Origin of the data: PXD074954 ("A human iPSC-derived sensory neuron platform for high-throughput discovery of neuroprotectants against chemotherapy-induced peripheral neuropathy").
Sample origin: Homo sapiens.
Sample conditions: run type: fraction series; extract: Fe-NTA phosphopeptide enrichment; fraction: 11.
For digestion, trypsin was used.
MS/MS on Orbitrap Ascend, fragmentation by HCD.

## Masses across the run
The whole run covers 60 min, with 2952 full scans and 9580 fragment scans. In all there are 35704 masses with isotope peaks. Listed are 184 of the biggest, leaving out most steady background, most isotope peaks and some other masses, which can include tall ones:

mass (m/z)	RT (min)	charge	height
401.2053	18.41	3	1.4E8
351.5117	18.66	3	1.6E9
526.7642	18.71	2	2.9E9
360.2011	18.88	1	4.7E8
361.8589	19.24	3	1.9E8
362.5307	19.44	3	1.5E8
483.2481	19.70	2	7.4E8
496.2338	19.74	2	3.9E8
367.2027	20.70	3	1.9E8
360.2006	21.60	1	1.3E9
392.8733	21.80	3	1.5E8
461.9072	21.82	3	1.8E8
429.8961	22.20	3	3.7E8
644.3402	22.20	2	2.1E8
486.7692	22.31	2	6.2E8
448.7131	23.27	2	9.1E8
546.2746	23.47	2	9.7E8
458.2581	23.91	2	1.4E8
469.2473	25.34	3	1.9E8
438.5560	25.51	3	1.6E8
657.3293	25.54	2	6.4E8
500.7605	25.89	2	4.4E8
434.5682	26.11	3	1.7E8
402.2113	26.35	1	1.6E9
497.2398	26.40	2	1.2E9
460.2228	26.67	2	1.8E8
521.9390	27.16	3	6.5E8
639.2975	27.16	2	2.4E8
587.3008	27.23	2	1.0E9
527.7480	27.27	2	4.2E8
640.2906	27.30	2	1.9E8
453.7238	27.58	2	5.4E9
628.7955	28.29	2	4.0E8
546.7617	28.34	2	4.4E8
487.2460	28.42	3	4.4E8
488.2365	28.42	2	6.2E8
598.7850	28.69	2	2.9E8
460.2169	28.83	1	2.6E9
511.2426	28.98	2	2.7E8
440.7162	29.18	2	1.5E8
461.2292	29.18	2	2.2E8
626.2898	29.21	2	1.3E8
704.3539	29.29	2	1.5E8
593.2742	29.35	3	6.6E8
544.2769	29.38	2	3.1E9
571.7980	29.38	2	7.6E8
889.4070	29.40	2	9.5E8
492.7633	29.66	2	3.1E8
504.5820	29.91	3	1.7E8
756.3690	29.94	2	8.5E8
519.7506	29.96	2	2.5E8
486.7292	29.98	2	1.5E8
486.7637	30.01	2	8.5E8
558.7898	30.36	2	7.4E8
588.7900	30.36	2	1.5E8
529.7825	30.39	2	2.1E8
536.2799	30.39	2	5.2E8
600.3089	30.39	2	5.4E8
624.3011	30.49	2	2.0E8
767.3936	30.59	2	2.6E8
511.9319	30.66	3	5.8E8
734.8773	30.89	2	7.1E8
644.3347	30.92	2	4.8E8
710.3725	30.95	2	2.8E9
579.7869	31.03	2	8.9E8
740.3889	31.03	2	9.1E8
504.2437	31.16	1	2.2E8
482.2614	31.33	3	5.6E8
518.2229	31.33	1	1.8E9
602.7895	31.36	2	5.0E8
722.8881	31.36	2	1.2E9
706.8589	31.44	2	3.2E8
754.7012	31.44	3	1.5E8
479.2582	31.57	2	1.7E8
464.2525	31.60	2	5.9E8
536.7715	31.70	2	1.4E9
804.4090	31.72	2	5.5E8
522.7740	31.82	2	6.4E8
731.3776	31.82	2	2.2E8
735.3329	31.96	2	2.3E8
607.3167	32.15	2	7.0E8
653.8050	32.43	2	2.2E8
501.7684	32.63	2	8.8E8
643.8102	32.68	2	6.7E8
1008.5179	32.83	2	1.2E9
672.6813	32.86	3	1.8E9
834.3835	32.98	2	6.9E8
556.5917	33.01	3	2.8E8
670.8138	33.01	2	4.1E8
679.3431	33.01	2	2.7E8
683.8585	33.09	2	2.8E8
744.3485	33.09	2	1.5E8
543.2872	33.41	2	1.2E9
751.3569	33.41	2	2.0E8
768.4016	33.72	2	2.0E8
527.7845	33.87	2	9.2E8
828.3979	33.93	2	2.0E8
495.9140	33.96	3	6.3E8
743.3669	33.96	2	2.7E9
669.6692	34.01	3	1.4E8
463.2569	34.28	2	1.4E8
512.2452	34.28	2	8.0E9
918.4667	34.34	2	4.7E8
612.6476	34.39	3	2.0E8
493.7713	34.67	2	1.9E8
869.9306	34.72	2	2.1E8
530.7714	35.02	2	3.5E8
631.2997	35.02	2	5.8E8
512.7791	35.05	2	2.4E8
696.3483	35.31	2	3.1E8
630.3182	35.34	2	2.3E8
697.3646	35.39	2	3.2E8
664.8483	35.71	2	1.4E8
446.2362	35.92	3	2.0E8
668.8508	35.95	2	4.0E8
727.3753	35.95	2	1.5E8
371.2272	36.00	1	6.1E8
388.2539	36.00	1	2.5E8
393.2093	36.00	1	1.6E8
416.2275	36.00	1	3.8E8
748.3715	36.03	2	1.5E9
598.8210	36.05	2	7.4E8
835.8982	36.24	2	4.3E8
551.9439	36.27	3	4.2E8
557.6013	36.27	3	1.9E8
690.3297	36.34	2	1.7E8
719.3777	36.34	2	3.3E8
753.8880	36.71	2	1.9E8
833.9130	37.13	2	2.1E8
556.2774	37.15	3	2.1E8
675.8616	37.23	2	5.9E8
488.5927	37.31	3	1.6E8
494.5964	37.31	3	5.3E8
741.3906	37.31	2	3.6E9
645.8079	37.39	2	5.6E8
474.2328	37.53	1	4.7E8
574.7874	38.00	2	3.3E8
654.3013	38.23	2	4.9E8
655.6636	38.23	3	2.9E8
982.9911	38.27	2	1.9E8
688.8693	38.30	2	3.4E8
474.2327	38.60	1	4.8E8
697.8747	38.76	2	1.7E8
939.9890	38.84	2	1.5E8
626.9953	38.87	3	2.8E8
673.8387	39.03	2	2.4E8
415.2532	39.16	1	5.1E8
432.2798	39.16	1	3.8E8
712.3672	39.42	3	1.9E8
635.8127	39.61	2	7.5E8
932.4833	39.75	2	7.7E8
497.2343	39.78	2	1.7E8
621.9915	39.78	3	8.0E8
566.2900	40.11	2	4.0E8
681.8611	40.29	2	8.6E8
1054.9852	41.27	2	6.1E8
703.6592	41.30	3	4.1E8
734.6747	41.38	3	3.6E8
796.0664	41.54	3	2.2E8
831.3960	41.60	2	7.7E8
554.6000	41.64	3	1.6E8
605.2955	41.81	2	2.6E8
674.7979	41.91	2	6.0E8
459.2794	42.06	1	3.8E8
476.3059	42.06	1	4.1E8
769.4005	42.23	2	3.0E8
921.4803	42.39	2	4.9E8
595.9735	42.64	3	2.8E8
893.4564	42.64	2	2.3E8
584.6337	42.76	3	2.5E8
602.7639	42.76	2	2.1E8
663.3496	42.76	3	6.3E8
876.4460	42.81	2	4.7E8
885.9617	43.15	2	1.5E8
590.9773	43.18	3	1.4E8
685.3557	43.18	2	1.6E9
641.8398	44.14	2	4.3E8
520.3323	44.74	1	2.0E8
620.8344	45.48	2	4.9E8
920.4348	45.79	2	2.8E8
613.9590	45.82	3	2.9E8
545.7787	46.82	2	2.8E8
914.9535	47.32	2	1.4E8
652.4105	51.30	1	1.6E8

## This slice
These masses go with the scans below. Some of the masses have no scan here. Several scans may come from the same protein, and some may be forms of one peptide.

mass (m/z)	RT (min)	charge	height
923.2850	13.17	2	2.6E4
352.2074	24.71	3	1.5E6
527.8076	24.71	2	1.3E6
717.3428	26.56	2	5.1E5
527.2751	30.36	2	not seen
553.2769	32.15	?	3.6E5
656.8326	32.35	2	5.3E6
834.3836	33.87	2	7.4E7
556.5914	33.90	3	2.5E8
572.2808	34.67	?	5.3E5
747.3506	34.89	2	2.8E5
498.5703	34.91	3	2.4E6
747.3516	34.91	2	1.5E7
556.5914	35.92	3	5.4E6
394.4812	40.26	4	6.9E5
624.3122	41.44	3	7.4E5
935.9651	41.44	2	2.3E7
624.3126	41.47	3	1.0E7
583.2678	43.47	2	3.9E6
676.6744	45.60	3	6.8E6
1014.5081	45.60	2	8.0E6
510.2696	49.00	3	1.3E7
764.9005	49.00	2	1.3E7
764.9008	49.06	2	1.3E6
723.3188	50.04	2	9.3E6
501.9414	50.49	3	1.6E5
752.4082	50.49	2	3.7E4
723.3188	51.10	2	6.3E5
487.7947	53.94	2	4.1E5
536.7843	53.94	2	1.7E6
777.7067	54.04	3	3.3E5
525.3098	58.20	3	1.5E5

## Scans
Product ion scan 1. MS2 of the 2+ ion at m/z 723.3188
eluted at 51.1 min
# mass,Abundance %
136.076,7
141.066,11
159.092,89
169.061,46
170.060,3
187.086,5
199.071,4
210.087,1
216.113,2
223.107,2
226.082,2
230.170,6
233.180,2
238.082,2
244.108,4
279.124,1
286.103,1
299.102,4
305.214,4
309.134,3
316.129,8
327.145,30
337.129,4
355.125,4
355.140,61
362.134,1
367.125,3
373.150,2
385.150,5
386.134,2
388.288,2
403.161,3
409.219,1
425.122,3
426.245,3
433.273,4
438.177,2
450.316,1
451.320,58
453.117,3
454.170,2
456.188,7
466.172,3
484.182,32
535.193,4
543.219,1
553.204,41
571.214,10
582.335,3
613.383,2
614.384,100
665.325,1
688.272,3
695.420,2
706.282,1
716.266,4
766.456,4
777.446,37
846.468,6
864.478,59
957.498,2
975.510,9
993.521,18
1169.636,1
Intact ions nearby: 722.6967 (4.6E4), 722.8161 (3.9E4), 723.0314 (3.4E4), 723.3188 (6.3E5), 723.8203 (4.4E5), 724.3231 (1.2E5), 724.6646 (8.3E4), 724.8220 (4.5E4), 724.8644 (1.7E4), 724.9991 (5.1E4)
Likeliest peptide: (+42.01)-S(+79.97)GWESYYK(+304.21) - high, 99%
Annotated peaks:
| m/z | ion |
|---|---|
| 136.076 | imm(Y) |
| 159.092 | imm(W) |
| 169.061 | b2-H3PO4 |
| 216.113 | internal-GW-CO |
| 244.108 | internal-GW |
| 305.214 | cleaved tag |
| 316.129 | internal-WE |
| 355.140 | b3-H3PO4 |
| 373.150 | internal-GWE |
| 385.150 | internal-WES-H2O |
| 403.161 | internal-WES |
| 425.122 | a3 |
| 451.320 | y1 |
| 453.117 | b3 |
| 484.182 | b4-H3PO4 |
| 571.214 | b5-H3PO4 |
| 614.384 | y2 |
| 777.446 | y3 |
| 846.468 | y4-H2O |
| 864.478 | y4 |
| 975.510 | y5-H2O |
| 993.521 | y5 |

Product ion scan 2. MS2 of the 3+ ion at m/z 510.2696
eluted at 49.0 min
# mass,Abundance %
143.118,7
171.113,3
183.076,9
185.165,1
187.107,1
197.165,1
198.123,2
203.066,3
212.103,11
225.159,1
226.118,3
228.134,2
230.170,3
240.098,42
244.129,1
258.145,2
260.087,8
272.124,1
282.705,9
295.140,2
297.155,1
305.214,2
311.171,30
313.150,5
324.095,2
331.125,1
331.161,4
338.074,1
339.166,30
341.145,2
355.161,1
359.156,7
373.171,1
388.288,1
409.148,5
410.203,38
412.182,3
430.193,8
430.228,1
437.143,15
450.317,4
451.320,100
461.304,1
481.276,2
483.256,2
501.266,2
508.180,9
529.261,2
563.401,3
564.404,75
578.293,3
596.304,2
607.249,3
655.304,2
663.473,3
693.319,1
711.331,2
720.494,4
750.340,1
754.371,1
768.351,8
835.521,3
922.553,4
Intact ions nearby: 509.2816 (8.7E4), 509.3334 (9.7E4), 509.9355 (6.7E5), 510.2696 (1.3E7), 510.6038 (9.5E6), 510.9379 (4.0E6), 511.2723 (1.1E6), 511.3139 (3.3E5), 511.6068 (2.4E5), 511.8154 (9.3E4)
Likeliest peptide: (+42.01)-AS(+79.97)GVAVSDGVIK(+304.21) - high, 99%
Annotated peaks:
| m/z | ion |
|---|---|
| 143.118 | internal-VA-CO |
| 171.113 | internal-VA |
| 183.076 | b2-H3PO4 |
| 187.107 | internal-VS |
| 203.066 | internal-SD |
| 228.134 | internal-GVA |
| 240.098 | b3-H3PO4 |
| 258.145 | internal-AVS |
| 260.087 | internal-SDG |
| 272.124 | internal-DGV |
| 282.705 | y2²⁺ |
| 305.214 | cleaved tag |
| 324.095 | internal-S(+79.97)GV |
| 338.074 | b3 |
| 339.166 | b4-H3PO4 |
| 359.156 | internal-VSDG |
| 373.171 | internal-AVSD |
| 409.148 | a4 |
| 410.203 | b5-H3PO4 |
| 437.143 | b4 |
| 451.320 | y1 |
| 508.180 | b5 |
| 564.404 | y2 |
| 596.304 | b7-H3PO4 |
| 607.249 | b6 |
| 663.473 | y3 |
| 711.331 | b8-H3PO4 |
| 720.494 | y4 |
| 768.351 | b9-H3PO4 |
| 835.521 | y5 |
| 922.553 | y6 |

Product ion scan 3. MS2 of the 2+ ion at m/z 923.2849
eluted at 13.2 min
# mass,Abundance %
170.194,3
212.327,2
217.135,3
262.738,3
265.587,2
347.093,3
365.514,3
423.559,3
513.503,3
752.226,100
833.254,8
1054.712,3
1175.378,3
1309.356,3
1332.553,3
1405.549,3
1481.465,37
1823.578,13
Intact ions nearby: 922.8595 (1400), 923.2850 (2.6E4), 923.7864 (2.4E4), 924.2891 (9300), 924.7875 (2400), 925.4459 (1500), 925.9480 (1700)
Likeliest peptide: no confident match

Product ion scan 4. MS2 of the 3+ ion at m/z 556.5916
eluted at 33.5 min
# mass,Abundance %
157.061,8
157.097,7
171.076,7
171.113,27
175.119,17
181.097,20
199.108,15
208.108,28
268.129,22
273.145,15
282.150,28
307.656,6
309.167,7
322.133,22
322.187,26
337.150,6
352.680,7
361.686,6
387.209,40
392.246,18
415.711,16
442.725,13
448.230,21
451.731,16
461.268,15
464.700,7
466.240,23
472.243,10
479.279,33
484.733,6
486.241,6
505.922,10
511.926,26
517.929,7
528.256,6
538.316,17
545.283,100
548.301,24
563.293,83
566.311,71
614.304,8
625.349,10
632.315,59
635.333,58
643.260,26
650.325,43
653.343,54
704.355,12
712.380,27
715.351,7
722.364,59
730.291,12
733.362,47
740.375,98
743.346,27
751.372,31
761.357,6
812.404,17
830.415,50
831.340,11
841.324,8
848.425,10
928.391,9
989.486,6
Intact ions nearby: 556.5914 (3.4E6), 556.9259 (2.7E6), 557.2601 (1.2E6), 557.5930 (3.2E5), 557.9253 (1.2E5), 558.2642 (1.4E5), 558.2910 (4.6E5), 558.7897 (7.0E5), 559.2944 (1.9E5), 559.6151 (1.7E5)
Likeliest peptide: (+304.21)-SSSSSPTSPGS(+79.97)FR - low, 50% or (+304.21)-SSSSSPTS(+79.97)PGSFR - low, 40% or (+304.21)-SSSSSPT(+79.97)SPGSFR - very low, 5%
Annotated peaks (first sequence):
| m/z | ion |
|---|---|
| 171.113 | internal-PT-CO |
| 175.119 | y1 |
| 181.097 | internal-PT-H2O |
| 199.108 | internal-PT |
| 273.145 | y5-H3PO4²⁺ |
| 322.133 | y5²⁺ |
| 322.187 | y2 |
| 392.246 | b1 |
| 415.711 | y8-H3PO4²⁺ |
| 448.230 | y4-H3PO4 |
| 461.268 | b2-H2O |
| 464.700 | y8²⁺ |
| 479.279 | b2 |
| 538.316 | a3 |
| 545.283 | y5-H3PO4 |
| 548.301 | b3-H2O |
| 566.311 | b3 |
| 625.349 | a4 |
| 632.315 | y6-H3PO4 |
| 635.333 | b4-H2O |
| 643.260 | y5 |
| 653.343 | b4 |
| 712.380 | a5 |
| 722.364 | b5-H2O |
| 730.291 | y6 |
| 733.362 | y7-H3PO4 |
| 740.375 | b5 |
| 830.415 | y8-H3PO4 |
| 831.340 | y7 |
| 928.391 | y8 |

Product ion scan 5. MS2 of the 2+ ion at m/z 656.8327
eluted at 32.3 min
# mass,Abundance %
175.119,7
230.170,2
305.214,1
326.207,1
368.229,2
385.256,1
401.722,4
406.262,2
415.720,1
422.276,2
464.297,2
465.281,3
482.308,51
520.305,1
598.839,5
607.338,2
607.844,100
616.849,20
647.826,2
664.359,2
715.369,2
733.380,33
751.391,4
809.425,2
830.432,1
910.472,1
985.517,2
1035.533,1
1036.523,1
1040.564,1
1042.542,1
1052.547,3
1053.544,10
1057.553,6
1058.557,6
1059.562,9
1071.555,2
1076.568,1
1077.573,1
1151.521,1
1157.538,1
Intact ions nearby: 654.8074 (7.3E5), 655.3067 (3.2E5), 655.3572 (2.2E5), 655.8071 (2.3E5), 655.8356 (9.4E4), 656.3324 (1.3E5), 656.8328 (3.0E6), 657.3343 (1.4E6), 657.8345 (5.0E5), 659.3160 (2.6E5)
Likeliest peptide: (+304.21)-TGGSGS(+79.97)PPLR - high, 99%
Annotated peaks:
| m/z | ion |
|---|---|
| 175.119 | y1 |
| 305.214 | cleaved tag |
| 368.229 | y3-NH3 |
| 385.256 | y3 |
| 406.262 | b1 |
| 464.297 | y4-H2O |
| 465.281 | y4-NH3 |
| 482.308 | y4 |
| 520.305 | b3 |
| 607.338 | b4 |
| 607.844 | p-H3PO4²⁺ |
| 647.826 | p-H2O²⁺ |
| 664.359 | b5 |
| 733.380 | b6-H3PO4 |
| 809.425 | y9-H3PO4 |
| 830.432 | b7-H3PO4 |
| 1040.564 | b9-H3PO4 |

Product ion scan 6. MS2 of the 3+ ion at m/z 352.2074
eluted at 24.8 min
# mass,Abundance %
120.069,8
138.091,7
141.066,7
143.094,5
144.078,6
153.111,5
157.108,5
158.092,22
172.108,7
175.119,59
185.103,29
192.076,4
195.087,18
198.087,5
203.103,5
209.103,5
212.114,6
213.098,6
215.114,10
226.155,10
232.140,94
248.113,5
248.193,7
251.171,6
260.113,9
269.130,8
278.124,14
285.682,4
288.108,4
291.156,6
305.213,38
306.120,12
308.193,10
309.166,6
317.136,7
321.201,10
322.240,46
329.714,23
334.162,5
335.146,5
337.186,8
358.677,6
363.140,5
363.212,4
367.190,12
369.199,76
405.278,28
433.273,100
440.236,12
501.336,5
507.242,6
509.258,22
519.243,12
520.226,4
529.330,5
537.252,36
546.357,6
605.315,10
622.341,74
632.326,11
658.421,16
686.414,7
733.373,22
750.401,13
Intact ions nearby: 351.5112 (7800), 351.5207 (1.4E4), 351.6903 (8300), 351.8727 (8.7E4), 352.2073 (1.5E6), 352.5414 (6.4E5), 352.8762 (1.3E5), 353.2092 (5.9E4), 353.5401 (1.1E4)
Likeliest peptide: (+304.21)-QIS(-18.01)AHGR - fairly high, 90%
Annotated peaks:
| m/z | ion |
|---|---|
| 141.066 | internal-S(-18.01)A |
| 157.108 | y1-H2O |
| 158.092 | y1-NH3 |
| 175.119 | y1 |
| 185.103 | y3²⁺ |
| 195.087 | internal-HG |
| 209.103 | internal-AH |
| 215.114 | y2-NH3 |
| 232.140 | y2 |
| 260.113 | internal-S(-18.01)AH-H2O |
| 278.124 | internal-S(-18.01)AH |
| 305.213 | cleaved tag |
| 335.146 | internal-S(-18.01)AHG |
| 369.199 | y3 |
| 405.278 | a1 |
| 433.273 | b1 |
| 440.236 | y4 |
| 509.258 | y5 |
| 529.330 | b2-NH3 |
| 546.357 | b2 |
| 605.315 | y6-NH3 |
| 622.341 | y6 |
| 658.421 | a4 |
| 686.414 | b4 |

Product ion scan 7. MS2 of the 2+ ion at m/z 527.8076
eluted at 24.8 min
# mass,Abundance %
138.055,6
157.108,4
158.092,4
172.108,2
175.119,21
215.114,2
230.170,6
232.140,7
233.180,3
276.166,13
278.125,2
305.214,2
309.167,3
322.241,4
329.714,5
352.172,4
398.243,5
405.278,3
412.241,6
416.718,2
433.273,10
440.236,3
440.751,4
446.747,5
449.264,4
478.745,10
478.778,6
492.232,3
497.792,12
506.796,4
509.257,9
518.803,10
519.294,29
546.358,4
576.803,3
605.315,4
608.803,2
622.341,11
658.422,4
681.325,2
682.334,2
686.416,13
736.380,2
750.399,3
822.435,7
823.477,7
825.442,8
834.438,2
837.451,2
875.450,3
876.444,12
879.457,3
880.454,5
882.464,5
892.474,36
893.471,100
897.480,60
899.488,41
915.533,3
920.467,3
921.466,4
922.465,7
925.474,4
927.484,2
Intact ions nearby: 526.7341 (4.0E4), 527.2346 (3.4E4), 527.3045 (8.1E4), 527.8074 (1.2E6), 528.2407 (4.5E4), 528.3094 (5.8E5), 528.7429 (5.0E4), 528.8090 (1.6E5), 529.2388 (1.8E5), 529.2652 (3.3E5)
The same neutral mass as scan 6, in a different charge state and at about the same time. Recurring here: scan 6's b1, b2, b4, y1, y2, y4, y5 and y6.
Likeliest peptide: (+304.21)-QIS(-18.01)AHGR - fairly high, 90%
Annotated peaks:
| m/z | ion |
|---|---|
| 157.108 | y1-H2O |
| 158.092 | y1-NH3 |
| 175.119 | y1 |
| 215.114 | y2-NH3 |
| 232.140 | y2 |
| 278.125 | internal-S(-18.01)AH |
| 305.214 | cleaved tag |
| 352.172 | y3-NH3 |
| 405.278 | a1 |
| 412.241 | b5²⁺ |
| 433.273 | b1 |
| 440.236 | y4 |
| 440.751 | b6²⁺ |
| 492.232 | y5-NH3 |
| 509.257 | y5 |
| 518.803 | p-H2O²⁺ |
| 519.294 | p-NH3²⁺ |
| 546.358 | b2 |
| 605.315 | y6-NH3 |
| 622.341 | y6 |
| 658.422 | a4 |
| 686.416 | b4 |
| 823.477 | b5 |

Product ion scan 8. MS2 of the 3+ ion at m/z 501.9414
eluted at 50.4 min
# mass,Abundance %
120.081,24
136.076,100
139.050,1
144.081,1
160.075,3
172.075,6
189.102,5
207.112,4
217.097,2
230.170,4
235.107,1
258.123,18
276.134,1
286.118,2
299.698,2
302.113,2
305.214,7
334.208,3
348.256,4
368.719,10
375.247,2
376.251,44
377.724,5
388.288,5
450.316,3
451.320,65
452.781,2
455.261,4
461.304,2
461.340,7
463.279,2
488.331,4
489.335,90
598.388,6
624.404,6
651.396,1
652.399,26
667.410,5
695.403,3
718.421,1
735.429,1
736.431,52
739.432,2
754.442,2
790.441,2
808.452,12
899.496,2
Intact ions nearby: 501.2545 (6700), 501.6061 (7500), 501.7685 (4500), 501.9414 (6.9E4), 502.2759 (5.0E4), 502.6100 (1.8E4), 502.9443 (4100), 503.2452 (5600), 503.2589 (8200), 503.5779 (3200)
Likeliest peptide: (+304.21)-AIYSS(+79.97)FK(+304.21) - high, 99%
Annotated peaks:
| m/z | ion |
|---|---|
| 120.081 | imm(F) |
| 136.076 | imm(Y) |
| 299.698 | y2²⁺ |
| 305.214 | cleaved tag |
| 334.208 | y3-H3PO4²⁺ |
| 348.256 | a1 |
| 376.251 | b1 |
| 377.724 | y4-H3PO4²⁺ |
| 451.320 | y1 |
| 461.340 | a2 |
| 489.335 | b2 |
| 598.388 | y2 |
| 624.404 | a3 |
| 652.399 | b3 |
| 667.410 | y3-H3PO4 |
| 739.432 | b4 |
| 754.442 | y4-H3PO4 |
| 808.452 | b5-H3PO4 |

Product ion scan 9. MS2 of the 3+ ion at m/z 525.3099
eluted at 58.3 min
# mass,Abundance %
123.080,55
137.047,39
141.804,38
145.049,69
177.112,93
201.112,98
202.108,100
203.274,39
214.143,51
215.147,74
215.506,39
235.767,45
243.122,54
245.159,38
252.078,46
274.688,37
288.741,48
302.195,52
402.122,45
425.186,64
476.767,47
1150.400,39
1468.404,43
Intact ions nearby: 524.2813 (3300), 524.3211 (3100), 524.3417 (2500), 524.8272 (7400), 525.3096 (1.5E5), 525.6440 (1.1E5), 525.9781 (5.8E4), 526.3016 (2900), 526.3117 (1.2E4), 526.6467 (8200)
Likeliest peptide: none found

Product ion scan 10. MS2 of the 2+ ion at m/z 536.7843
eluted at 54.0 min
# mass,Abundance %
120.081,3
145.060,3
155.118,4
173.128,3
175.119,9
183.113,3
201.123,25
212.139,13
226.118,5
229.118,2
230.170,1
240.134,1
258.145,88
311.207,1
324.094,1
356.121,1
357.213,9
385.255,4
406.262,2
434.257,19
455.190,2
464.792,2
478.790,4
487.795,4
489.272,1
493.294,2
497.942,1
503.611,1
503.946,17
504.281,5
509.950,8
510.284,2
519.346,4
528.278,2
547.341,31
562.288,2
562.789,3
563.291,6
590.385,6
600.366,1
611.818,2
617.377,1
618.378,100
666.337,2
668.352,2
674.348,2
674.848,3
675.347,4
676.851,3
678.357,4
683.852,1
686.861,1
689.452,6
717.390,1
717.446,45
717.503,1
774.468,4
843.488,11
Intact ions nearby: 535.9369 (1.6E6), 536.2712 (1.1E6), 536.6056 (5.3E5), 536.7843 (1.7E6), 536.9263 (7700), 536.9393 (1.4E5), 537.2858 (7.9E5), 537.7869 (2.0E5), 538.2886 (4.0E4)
Likeliest peptide: (+304.21)-ELAVGS(+79.97)L - high, 99%
Annotated peaks:
| m/z | ion |
|---|---|
| 201.123 | y2-H3PO4 |
| 258.145 | y3-H3PO4 |
| 324.094 | internal-VGS(+79.97) |
| 356.121 | y3 |
| 357.213 | y4-H3PO4 |
| 406.262 | a1 |
| 434.257 | b1 |
| 455.190 | y4 |
| 487.795 | p-H3PO4²⁺ |
| 519.346 | a2 |
| 547.341 | b2 |
| 590.385 | a3 |
| 600.366 | b3-H2O |
| 618.378 | b3 |
| 689.452 | a4 |
| 717.446 | b4 |
| 774.468 | b5 |
| 843.488 | b6-H3PO4 |

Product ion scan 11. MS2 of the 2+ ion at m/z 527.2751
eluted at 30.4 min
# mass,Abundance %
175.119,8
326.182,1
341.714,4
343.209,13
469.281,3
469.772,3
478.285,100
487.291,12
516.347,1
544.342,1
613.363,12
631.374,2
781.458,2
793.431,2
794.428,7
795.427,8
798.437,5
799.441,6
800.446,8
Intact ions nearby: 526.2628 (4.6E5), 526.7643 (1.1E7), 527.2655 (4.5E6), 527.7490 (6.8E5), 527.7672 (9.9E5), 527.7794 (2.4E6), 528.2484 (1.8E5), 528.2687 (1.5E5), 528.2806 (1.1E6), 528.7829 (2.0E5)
Likeliest peptide: unidentified

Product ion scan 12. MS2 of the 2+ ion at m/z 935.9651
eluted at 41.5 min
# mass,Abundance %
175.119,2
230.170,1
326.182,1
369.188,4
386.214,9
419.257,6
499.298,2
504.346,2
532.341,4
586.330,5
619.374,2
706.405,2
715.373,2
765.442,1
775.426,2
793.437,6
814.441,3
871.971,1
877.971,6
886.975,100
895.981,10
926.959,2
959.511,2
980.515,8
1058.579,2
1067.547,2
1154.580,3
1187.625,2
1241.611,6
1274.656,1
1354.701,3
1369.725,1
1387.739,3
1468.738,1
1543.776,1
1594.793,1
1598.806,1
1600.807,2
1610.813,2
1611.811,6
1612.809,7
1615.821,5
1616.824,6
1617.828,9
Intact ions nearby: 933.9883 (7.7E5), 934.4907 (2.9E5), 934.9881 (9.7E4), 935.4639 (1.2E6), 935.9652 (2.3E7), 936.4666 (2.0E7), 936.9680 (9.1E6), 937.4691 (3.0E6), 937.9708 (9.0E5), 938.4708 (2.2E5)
Likeliest peptide: (+304.21)-NISSSPS(+79.97)VESLPGGR - fairly high, 95%
Annotated peaks:
| m/z | ion |
|---|---|
| 175.119 | y1 |
| 369.188 | y4-NH3 |
| 386.214 | y4 |
| 419.257 | b1 |
| 499.298 | y5 |
| 504.346 | a2 |
| 532.341 | b2 |
| 586.330 | y6 |
| 619.374 | b3 |
| 706.405 | b4 |
| 715.373 | y7 |
| 765.442 | a5 |
| 775.426 | b5-H2O |
| 793.437 | b5 |
| 814.441 | y8 |
| 886.975 | p-H3PO4²⁺ |
| 926.959 | p-H2O²⁺ |
| 959.511 | b7-H3PO4 |
| 980.515 | y10-H3PO4 |
| 1058.579 | b8-H3PO4 |
| 1067.547 | y11-H3PO4 |
| 1154.580 | y12-H3PO4 |
| 1187.625 | b9-H3PO4 |
| 1241.611 | y13-H3PO4 |
| 1274.656 | b10-H3PO4 |
| 1354.701 | y14-H3PO4 |
| 1387.739 | b11-H3PO4 |

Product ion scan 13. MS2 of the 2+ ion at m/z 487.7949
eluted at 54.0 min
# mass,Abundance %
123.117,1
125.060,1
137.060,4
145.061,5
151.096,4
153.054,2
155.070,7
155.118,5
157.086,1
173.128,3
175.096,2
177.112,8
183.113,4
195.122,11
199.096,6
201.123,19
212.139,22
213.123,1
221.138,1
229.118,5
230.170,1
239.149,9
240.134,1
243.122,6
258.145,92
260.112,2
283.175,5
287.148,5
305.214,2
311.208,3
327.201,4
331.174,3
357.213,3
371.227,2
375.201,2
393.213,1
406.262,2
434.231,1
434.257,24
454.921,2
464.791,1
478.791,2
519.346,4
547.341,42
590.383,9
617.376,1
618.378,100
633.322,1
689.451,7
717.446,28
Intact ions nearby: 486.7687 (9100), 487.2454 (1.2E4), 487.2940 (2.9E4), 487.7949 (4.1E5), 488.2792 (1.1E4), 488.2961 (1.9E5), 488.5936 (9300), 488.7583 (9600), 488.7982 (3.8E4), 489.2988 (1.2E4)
Against scan 10, this peptide measures about 97.98 Da lighter. Recurring here: scan 10's b1, b2, b3 and b4. Shifted by that mass: that scan's y3 to 258.145, y4 to 357.213.
Likeliest peptide: (+304.21)-ELAVGS(-18.01)L - fairly high, 90%
Annotated peaks:
| m/z | ion |
|---|---|
| 183.113 | y2-H2O |
| 201.123 | y2 |
| 240.134 | y3-H2O |
| 258.145 | y3 |
| 305.214 | cleaved tag |
| 357.213 | y4 |
| 406.262 | a1 |
| 434.257 | b1 |
| 478.791 | p-H2O²⁺ |
| 519.346 | a2 |
| 547.341 | b2 |
| 590.383 | a3 |
| 618.378 | b3 |
| 689.451 | a4 |
| 717.446 | b4 |

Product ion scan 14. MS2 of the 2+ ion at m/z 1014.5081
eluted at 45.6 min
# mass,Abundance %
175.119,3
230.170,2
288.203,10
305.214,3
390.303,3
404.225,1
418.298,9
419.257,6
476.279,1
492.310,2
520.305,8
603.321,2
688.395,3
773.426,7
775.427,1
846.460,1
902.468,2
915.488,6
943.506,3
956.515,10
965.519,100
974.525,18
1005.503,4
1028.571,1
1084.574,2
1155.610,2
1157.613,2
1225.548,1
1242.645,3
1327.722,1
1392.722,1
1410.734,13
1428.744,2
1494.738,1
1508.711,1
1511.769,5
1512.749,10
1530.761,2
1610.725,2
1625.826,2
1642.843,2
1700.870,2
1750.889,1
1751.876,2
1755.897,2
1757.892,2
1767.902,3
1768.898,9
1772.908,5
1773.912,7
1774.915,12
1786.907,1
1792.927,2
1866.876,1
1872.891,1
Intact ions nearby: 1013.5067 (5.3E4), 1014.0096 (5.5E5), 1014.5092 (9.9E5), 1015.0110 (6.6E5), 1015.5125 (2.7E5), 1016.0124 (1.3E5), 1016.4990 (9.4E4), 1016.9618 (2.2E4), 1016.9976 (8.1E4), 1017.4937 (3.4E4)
Likeliest peptide: (+304.21)-NTPASAS(+79.97)LEGLAQTAGR - high, 99%
Annotated peaks:
| m/z | ion |
|---|---|
| 175.119 | y1 |
| 305.214 | cleaved tag |
| 404.225 | y4 |
| 419.257 | b1 |
| 492.310 | a2 |
| 520.305 | b2 |
| 603.321 | y6 |
| 688.395 | b4 |
| 773.426 | y8 |
| 775.427 | b5 |
| 846.460 | b6 |
| 902.468 | y9 |
| 915.488 | b7-H3PO4 |
| 965.519 | p-H3PO4²⁺ |
| 1005.503 | p-H2O²⁺ |
| 1028.571 | b8-H3PO4 |
| 1084.574 | y11-H3PO4 |
| 1155.610 | y12-H3PO4 |
| 1157.613 | b9-H3PO4 |
| 1242.645 | y13-H3PO4 |
| 1327.722 | b11-H3PO4 |
| 1410.734 | y15-H3PO4 |
| 1508.711 | y15 |
| 1511.769 | y16-H3PO4 |

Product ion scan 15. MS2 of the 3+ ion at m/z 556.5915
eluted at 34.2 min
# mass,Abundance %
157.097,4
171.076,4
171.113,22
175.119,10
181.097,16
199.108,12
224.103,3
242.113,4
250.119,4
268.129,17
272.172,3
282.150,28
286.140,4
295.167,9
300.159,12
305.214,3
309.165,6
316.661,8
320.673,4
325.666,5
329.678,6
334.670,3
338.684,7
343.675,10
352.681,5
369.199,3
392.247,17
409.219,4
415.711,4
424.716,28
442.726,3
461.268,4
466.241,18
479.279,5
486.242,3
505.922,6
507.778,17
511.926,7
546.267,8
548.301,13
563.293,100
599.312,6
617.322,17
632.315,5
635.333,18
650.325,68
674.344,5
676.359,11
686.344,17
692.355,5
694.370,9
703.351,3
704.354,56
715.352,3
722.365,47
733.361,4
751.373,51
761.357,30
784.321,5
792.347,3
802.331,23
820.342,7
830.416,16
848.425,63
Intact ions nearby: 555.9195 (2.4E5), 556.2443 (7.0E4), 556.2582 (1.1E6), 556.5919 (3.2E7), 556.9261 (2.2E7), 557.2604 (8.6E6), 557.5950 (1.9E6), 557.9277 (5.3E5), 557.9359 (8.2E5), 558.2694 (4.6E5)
Likeliest peptide: (+304.21)-SSS(+79.97)SSPTSPGSFR - low, 40% or (+304.21)-SS(+79.97)SSSPTSPGSFR - very low, 30% or (+304.21)-SSSSS(+79.97)PTSPGSFR - very low, 15% or (+304.21)-SSSS(+79.97)SPTSPGSFR - very low, 10%
Annotated peaks (first sequence):
| m/z | ion |
|---|---|
| 171.113 | internal-PT-CO |
| 175.119 | y1 |
| 181.097 | internal-PT-H2O |
| 199.108 | internal-PT |
| 224.103 | internal-SPG-H2O |
| 242.113 | internal-SPG |
| 268.129 | internal-SPT-H2O |
| 282.150 | y5²⁺ |
| 286.140 | internal-SPT |
| 305.214 | cleaved tag |
| 316.661 | y6-H2O²⁺ |
| 325.666 | y6²⁺ |
| 392.247 | b1 |
| 409.219 | y3 |
| 415.711 | y8-H2O²⁺ |
| 424.716 | y8²⁺ |
| 461.268 | b2-H2O |
| 466.241 | y4 |
| 479.279 | b2 |
| 546.267 | y5-NH3 |
| 548.301 | b3-H3PO4 |
| 563.293 | y5 |
| 632.315 | y6-H2O |
| 635.333 | b4-H3PO4 |
| 650.325 | y6 |
| 722.365 | b5-H3PO4 |
| 733.361 | y7-H2O |
| 751.373 | y7 |
| 792.347 | a5 |
| 802.331 | b5-H2O |
| 820.342 | b5 |
| 830.416 | y8-H2O |
| 848.425 | y8 |

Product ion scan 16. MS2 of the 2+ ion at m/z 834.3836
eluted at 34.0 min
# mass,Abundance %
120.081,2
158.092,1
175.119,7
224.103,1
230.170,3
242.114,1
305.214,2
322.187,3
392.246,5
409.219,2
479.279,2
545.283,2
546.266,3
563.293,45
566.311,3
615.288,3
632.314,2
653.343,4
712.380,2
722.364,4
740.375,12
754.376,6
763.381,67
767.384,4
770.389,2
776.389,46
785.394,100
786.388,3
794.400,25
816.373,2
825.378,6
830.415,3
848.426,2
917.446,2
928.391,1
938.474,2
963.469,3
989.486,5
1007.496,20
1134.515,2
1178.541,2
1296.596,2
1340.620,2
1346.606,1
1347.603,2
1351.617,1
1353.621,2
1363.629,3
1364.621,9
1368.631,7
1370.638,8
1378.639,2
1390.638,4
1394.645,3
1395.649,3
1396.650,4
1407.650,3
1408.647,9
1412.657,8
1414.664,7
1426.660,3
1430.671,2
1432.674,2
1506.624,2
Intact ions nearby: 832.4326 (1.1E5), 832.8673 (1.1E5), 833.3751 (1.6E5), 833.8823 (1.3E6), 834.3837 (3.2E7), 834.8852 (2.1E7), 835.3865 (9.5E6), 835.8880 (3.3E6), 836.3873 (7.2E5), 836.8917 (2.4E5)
Likeliest peptide: (+304.21)-SSSSSPTS(+79.97)PGSFR - high, 99%
Annotated peaks:
| m/z | ion |
|---|---|
| 120.081 | imm(F) |
| 158.092 | y1-NH3 |
| 175.119 | y1 |
| 224.103 | internal-PGS-H2O |
| 242.114 | internal-PGS |
| 305.214 | cleaved tag |
| 322.187 | y2 |
| 392.246 | b1 |
| 409.219 | y3 |
| 479.279 | b2 |
| 545.283 | y5-H2O |
| 546.266 | y5-NH3 |
| 563.293 | y5 |
| 566.311 | b3 |
| 632.314 | y6-H3PO4 |
| 653.343 | b4 |
| 712.380 | a5 |
| 722.364 | b5-H2O |
| 740.375 | b5 |
| 785.394 | p-H3PO4²⁺ |
| 825.378 | p-H2O²⁺ |
| 830.415 | y8-H3PO4 |
| 917.446 | y9-H3PO4 |
| 928.391 | y8 |
| 938.474 | b7 |
| 1007.496 | b8-H3PO4 |
| 1178.541 | y12-H3PO4 |

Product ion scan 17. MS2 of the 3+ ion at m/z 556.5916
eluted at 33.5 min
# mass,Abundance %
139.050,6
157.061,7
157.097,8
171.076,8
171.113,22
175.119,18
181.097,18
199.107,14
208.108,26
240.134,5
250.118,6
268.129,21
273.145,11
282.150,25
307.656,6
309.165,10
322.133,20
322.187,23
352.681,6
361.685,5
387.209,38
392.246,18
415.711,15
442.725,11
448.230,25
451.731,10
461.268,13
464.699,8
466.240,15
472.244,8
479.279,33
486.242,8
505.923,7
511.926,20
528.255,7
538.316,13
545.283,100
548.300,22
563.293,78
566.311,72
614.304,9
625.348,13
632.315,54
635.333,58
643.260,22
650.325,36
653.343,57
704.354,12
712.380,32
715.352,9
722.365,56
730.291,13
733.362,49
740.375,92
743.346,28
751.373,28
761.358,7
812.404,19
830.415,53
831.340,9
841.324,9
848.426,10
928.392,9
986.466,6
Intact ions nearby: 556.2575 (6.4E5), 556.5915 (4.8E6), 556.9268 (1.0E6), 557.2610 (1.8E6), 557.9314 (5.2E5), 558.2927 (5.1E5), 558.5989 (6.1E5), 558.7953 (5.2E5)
The same neutral mass as scan 16, at another charge. A modification may sit on another residue here, which would move the fragments between the two sites. Shared peaks include scan 16's b1, b2, b3, b4, b5, y1, y2 and y8.
Likeliest peptide: (+304.21)-SSSSSPTSPGS(+79.97)FR - medium, 80% or (+304.21)-SSSSSPTS(+79.97)PGSFR - very low, 15%
Annotated peaks (first sequence):
| m/z | ion |
|---|---|
| 171.113 | internal-PT-CO |
| 175.119 | y1 |
| 181.097 | internal-PT-H2O |
| 199.107 | internal-PT |
| 273.145 | y5-H3PO4²⁺ |
| 322.133 | y5²⁺ |
| 322.187 | y2 |
| 392.246 | b1 |
| 415.711 | y8-H3PO4²⁺ |
| 448.230 | y4-H3PO4 |
| 461.268 | b2-H2O |
| 464.699 | y8²⁺ |
| 479.279 | b2 |
| 538.316 | a3 |
| 545.283 | y5-H3PO4 |
| 548.300 | b3-H2O |
| 566.311 | b3 |
| 625.348 | a4 |
| 632.315 | y6-H3PO4 |
| 635.333 | b4-H2O |
| 643.260 | y5 |
| 653.343 | b4 |
| 712.380 | a5 |
| 722.365 | b5-H2O |
| 730.291 | y6 |
| 733.362 | y7-H3PO4 |
| 740.375 | b5 |
| 830.415 | y8-H3PO4 |
| 831.340 | y7 |
| 928.392 | y8 |

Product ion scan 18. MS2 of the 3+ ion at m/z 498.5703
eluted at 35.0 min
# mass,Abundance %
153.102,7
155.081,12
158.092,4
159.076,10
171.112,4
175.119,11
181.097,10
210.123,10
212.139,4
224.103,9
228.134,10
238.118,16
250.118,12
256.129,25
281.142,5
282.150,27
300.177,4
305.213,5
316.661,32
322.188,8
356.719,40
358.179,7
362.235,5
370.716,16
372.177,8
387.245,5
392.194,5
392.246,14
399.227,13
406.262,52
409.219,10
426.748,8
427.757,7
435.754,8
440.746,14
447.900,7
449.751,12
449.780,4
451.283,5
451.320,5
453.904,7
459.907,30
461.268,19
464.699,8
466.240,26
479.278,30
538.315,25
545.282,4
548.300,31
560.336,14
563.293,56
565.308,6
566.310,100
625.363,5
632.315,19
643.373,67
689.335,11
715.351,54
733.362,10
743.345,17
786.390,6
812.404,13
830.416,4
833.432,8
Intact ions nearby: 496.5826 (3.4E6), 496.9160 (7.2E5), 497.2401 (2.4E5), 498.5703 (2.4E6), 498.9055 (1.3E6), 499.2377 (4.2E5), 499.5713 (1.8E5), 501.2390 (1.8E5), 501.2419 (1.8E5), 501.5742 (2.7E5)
Against scan 16, this peptide measures about 174.06 Da lighter. Shared peaks include scan 16's b1, b2, b3, y1, y2, y3 and y5.
Likeliest peptide: (+304.21)-SSSPTS(+79.97)PGSFR - high, 98%
Annotated peaks:
| m/z | ion |
|---|---|
| 155.081 | internal-PG |
| 158.092 | y1-NH3 |
| 175.119 | y1 |
| 282.150 | y5²⁺ |
| 305.213 | cleaved tag |
| 316.661 | y6-H3PO4²⁺ |
| 322.188 | y2 |
| 392.194 | y3-NH3 |
| 392.246 | b1 |
| 409.219 | y3 |
| 451.283 | a2 |
| 461.268 | b2-H2O |
| 464.699 | y8²⁺ |
| 466.240 | y4 |
| 479.278 | b2 |
| 538.315 | a3 |
| 545.282 | y5-H2O |
| 548.300 | b3-H2O |
| 563.293 | y5 |
| 566.310 | b3 |
| 632.315 | y6-H3PO4 |
| 733.362 | y7-H3PO4 |
| 830.416 | y8-H3PO4 |
| 833.432 | b6-H3PO4 |

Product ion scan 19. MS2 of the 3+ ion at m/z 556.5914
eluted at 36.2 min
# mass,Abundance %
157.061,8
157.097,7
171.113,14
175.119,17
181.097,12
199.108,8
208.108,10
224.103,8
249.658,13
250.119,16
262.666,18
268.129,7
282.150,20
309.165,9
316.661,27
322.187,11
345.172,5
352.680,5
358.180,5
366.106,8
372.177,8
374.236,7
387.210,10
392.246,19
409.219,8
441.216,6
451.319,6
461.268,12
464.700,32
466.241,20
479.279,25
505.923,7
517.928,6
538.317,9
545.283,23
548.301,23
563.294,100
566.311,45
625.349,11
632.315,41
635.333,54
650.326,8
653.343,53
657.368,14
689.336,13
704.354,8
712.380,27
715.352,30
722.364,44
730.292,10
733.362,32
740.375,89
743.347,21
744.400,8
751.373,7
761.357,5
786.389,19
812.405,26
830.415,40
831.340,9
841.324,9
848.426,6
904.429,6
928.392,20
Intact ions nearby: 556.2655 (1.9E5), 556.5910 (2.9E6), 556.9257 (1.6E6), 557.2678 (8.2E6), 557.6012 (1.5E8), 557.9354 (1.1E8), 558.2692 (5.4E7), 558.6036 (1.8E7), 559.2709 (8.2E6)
Same neutral mass as scan 16, in a different charge state, but 2 min later. Recurring here: scan 16's b3, b4, b5, y1, y2, y3, y5 and y8.
Likeliest peptide: (+304.21)-SSSSSPTS(+79.97)PGSFR - high, 98%
Annotated peaks:
| m/z | ion |
|---|---|
| 171.113 | internal-PT-CO |
| 175.119 | y1 |
| 181.097 | internal-PT-H2O |
| 199.108 | internal-PT |
| 282.150 | y5²⁺ |
| 316.661 | y6-H3PO4²⁺ |
| 322.187 | y2 |
| 366.106 | internal-PTS(+79.97) |
| 392.246 | b1 |
| 409.219 | y3 |
| 461.268 | b2-H2O |
| 464.700 | y8²⁺ |
| 466.241 | y4 |
| 479.279 | b2 |
| 538.317 | a3 |
| 545.283 | y5-H2O |
| 548.301 | b3-H2O |
| 563.294 | y5 |
| 566.311 | b3 |
| 625.349 | a4 |
| 632.315 | y6-H3PO4 |
| 635.333 | b4-H2O |
| 653.343 | b4 |
| 712.380 | a5 |
| 722.364 | b5-H2O |
| 730.292 | y6 |
| 733.362 | y7-H3PO4 |
| 740.375 | b5 |
| 830.415 | y8-H3PO4 |
| 831.340 | y7 |
| 928.392 | y8 |

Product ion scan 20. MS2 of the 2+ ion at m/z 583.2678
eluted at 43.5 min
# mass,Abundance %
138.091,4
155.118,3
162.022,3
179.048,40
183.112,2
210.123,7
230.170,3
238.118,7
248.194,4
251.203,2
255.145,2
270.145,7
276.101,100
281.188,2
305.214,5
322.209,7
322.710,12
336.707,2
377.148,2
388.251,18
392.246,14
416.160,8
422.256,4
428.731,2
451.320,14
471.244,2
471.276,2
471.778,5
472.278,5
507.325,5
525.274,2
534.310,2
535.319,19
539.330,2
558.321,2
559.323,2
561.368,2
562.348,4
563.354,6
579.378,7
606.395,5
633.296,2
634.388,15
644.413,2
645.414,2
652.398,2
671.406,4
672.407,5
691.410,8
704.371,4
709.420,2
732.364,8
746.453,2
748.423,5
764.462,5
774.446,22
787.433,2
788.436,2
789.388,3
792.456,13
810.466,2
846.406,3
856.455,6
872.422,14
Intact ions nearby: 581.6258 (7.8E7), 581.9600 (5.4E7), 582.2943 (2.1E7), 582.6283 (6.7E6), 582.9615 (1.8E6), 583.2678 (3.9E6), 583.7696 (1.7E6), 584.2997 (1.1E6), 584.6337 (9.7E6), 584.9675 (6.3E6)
Likeliest peptide: (+304.21)-T(+79.97)FVGTPC(+57.02) - high, 99%
Annotated peaks:
| m/z | ion |
|---|---|
| 179.048 | y1 |
| 276.101 | y2 |
| 305.214 | cleaved tag |
| 377.148 | y3 |
| 416.160 | y4-H2O |
| 535.319 | b2-H3PO4 |
| 633.296 | b2 |
| 634.388 | b3-H3PO4 |
| 691.410 | b4-H3PO4 |
| 704.371 | a3 |
| 732.364 | b3 |
| 789.388 | b4 |
| 792.456 | b5-H3PO4 |
| 872.422 | b5-H2O |

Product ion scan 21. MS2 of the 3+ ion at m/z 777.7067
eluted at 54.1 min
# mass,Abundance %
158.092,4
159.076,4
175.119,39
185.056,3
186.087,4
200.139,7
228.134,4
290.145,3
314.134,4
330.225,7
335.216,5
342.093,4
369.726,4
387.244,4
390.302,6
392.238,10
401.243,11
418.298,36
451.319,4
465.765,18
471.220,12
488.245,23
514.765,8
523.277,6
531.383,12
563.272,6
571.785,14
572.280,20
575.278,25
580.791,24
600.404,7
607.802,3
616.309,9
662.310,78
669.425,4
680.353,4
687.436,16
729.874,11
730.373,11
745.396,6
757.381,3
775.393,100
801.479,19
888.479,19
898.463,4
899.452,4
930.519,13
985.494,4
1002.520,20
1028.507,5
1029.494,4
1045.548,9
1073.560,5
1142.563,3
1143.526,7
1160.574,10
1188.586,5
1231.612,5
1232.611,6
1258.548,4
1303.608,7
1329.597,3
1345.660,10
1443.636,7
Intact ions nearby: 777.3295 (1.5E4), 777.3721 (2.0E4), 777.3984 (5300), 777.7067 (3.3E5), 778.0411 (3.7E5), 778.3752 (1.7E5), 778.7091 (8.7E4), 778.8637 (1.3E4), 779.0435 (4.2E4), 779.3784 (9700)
Likeliest peptide: (+304.21)-LLS(+79.97)SNEDDANILSSPTDR - medium, 75% or (+304.21)-LLSS(+79.97)NEDDANILSSPTDR - very low, 25%
Annotated peaks (first sequence):
| m/z | ion |
|---|---|
| 158.092 | y1-NH3 |
| 175.119 | y1 |
| 186.087 | internal-AN |
| 200.139 | internal-NI-CO |
| 228.134 | internal-NI |
| 290.145 | y2 |
| 314.134 | internal-PTD |
| 390.302 | a1 |
| 418.298 | b1 |
| 471.220 | y4-NH3 |
| 488.245 | y4 |
| 531.383 | b2 |
| 575.278 | y5 |
| 600.404 | b3-H3PO4 |
| 662.310 | y6 |
| 687.436 | b4-H3PO4 |
| 757.381 | y7-H2O |
| 775.393 | y7 |
| 801.479 | b5-H3PO4 |
| 888.479 | y8 |
| 899.452 | b5 |
| 930.519 | b6-H3PO4 |
| 985.494 | y9-NH3 |
| 1002.520 | y9 |
| 1028.507 | b6 |
| 1045.548 | b7-H3PO4 |
| 1073.560 | y10 |
| 1143.526 | b7 |
| 1160.574 | b8-H3PO4 |
| 1188.586 | y11 |
| 1231.612 | b9-H3PO4 |
| 1232.611 | b9-H3PO4 iso1 |
| 1258.548 | b8 |
| 1303.608 | y12 |
| 1329.597 | b9 |
| 1345.660 | b10-H3PO4 |
| 1443.636 | b10 |

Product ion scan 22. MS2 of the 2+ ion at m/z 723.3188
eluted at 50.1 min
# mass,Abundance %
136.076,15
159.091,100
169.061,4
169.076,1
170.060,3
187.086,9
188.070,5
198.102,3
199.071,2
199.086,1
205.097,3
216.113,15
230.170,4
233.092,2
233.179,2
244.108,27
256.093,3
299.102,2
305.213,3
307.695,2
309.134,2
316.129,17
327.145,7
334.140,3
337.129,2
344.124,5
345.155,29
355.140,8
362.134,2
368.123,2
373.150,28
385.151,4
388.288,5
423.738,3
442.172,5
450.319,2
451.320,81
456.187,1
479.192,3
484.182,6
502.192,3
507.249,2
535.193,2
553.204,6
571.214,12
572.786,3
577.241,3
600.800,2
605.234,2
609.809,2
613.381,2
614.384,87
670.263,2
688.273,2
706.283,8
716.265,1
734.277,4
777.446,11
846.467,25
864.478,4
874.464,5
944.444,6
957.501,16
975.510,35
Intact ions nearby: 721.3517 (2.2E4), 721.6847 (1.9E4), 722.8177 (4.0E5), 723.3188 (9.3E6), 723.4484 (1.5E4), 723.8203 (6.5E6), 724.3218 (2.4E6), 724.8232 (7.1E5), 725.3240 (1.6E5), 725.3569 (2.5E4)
The same precursor as scan 1. A modification may sit on another residue here, which would move the fragments between the two sites. Recurring here: scan 1's y1, y2 and y3.
Likeliest peptide: (+42.01)-SGWES(+79.97)YYK(+304.21) - high, 99%
Annotated peaks:
| m/z | ion |
|---|---|
| 136.076 | imm(Y) |
| 159.091 | imm(W) |
| 169.061 | b2-H2O |
| 216.113 | internal-GW-CO |
| 244.108 | internal-GW |
| 305.213 | cleaved tag |
| 316.129 | internal-WE |
| 345.155 | a3 |
| 355.140 | b3-H2O |
| 373.150 | b3 |
| 423.738 | y4-H3PO4²⁺ |
| 451.320 | y1 |
| 484.182 | b4-H2O |
| 502.192 | b4 |
| 571.214 | b5-H3PO4 |
| 609.809 | y7-H3PO4²⁺ |
| 614.384 | y2 |
| 734.277 | b6-H3PO4 |
| 777.446 | y3 |
| 846.467 | y4-H3PO4 |
| 944.444 | y4 |
| 975.510 | y5-H3PO4 |

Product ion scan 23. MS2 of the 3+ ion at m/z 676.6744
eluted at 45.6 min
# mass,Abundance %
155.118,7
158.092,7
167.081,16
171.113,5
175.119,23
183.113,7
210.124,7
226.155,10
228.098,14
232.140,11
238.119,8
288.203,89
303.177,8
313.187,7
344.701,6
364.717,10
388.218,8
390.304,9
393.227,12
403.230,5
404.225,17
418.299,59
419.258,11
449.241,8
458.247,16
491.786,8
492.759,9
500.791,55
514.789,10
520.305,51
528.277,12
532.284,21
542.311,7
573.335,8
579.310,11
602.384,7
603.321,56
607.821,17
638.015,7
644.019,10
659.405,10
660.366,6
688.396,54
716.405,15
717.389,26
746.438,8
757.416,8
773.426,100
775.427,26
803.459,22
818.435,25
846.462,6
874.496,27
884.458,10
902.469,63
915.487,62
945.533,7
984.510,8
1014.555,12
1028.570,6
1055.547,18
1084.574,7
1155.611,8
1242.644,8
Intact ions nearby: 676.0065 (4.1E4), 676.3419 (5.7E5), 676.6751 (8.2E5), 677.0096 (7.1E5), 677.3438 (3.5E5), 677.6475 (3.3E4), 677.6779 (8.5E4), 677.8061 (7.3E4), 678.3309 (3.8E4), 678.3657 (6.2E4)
Same neutral mass as scan 14, in a different charge state and at about the same time. The peaks in common include that scan's b4, b5, b6, y1, y4, y6, y8 and y9.
Likeliest peptide: (+304.21)-NTPASAS(+79.97)LEGLAQTAGR - high, 99%
Annotated peaks:
| m/z | ion |
|---|---|
| 158.092 | y1-NH3 |
| 171.113 | internal-GL |
| 175.119 | y1 |
| 232.140 | y2 |
| 303.177 | y3 |
| 313.187 | internal-LAQ |
| 404.225 | y4 |
| 419.258 | b1 |
| 520.305 | b2 |
| 532.284 | y5 |
| 603.321 | y6 |
| 644.019 | p-H3PO4³⁺ |
| 688.396 | b4 |
| 716.405 | y7 |
| 757.416 | b5-H2O |
| 773.426 | y8 |
| 775.427 | b5 |
| 846.462 | b6 |
| 884.458 | y9-H2O |
| 902.469 | y9 |
| 915.487 | b7-H3PO4 |
| 1028.570 | b8-H3PO4 |
| 1084.574 | y11-H3PO4 |
| 1155.611 | y12-H3PO4 |
| 1242.644 | y13-H3PO4 |

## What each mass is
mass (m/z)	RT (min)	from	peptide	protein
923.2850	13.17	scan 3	unassigned	-
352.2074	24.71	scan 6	(+304.21)-QIS(-18.01)AHGR	DCLK2
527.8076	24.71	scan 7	(+304.21)-QIS(-18.01)AHGR	DCLK2
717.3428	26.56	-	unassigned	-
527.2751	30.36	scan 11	unassigned	-
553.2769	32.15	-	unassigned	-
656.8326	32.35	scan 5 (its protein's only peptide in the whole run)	(+304.21)-TGGSGS(+79.97)PPLR	RUSC2 (rests on one peptide)
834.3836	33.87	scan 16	(+304.21)-SSSSSPTS(+79.97)PGSFR	DCLK2
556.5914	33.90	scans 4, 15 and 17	(+304.21)-SSSSSPTSPGS(+79.97)FR (site uncertain)	DCLK2
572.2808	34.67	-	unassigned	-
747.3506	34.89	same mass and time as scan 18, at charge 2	(+304.21)-SSSPTS(+79.97)PGSFR	DCLK2
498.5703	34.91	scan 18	(+304.21)-SSSPTS(+79.97)PGSFR	DCLK2
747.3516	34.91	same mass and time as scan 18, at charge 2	(+304.21)-SSSPTS(+79.97)PGSFR	DCLK2
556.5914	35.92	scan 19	(+304.21)-SSSSSPTS(+79.97)PGSFR	DCLK2
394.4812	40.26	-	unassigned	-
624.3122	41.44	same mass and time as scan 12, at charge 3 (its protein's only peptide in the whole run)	(+304.21)-NISSSPS(+79.97)VESLPGGR	TBC1D5 (rests on one peptide)
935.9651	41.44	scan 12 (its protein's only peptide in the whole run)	(+304.21)-NISSSPS(+79.97)VESLPGGR	TBC1D5 (rests on one peptide)
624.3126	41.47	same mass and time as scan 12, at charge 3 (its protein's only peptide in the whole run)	(+304.21)-NISSSPS(+79.97)VESLPGGR	TBC1D5 (rests on one peptide)
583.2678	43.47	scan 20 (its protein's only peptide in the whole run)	(+304.21)-T(+79.97)FVGTPC(+57.02)	OXSR1 (or a close relative) (rests on one peptide)
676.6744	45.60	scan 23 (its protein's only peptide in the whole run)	(+304.21)-NTPASAS(+79.97)LEGLAQTAGR	TMEM237 (rests on one peptide)
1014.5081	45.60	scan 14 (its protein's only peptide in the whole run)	(+304.21)-NTPASAS(+79.97)LEGLAQTAGR	TMEM237 (rests on one peptide)
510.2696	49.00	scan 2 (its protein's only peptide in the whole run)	(+42.01)-AS(+79.97)GVAVSDGVIK(+304.21)	CFL1 (rests on one peptide)
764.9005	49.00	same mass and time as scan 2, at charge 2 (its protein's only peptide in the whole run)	(+42.01)-AS(+79.97)GVAVSDGVIK(+304.21)	CFL1 (rests on one peptide)
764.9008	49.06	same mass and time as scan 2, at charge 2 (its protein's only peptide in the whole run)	(+42.01)-AS(+79.97)GVAVSDGVIK(+304.21)	CFL1 (rests on one peptide)
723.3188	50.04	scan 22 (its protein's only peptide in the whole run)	(+42.01)-SGWES(+79.97)YYK(+304.21)	XRCC6 (rests on one peptide)
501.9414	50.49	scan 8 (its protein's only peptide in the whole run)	(+304.21)-AIYSS(+79.97)FK(+304.21)	KIRREL1 (rests on one peptide)
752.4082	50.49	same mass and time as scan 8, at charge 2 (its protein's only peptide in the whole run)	(+304.21)-AIYSS(+79.97)FK(+304.21)	KIRREL1 (rests on one peptide)
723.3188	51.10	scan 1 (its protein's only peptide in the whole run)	(+42.01)-S(+79.97)GWESYYK(+304.21)	XRCC6 (rests on one peptide)
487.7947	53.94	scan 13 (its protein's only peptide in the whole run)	(+304.21)-ELAVGS(-18.01)L	NUP98 (rests on one peptide)
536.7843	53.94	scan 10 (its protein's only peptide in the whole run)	(+304.21)-ELAVGS(+79.97)L	NUP98 (rests on one peptide)
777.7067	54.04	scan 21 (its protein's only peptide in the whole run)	(+304.21)-LLS(+79.97)SNEDDANILSSPTDR (site uncertain)	MED24 (rests on one peptide)
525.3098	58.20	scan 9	unassigned	-

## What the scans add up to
- Scans 4, 6, 7, 15, 16, 17, 18 and 19: 3 peptides of Serine/threonine-protein kinase DCLK2 (DCLK2, Q8N568). These scans cover residues 337-349 and 353-359 of its 766 residues.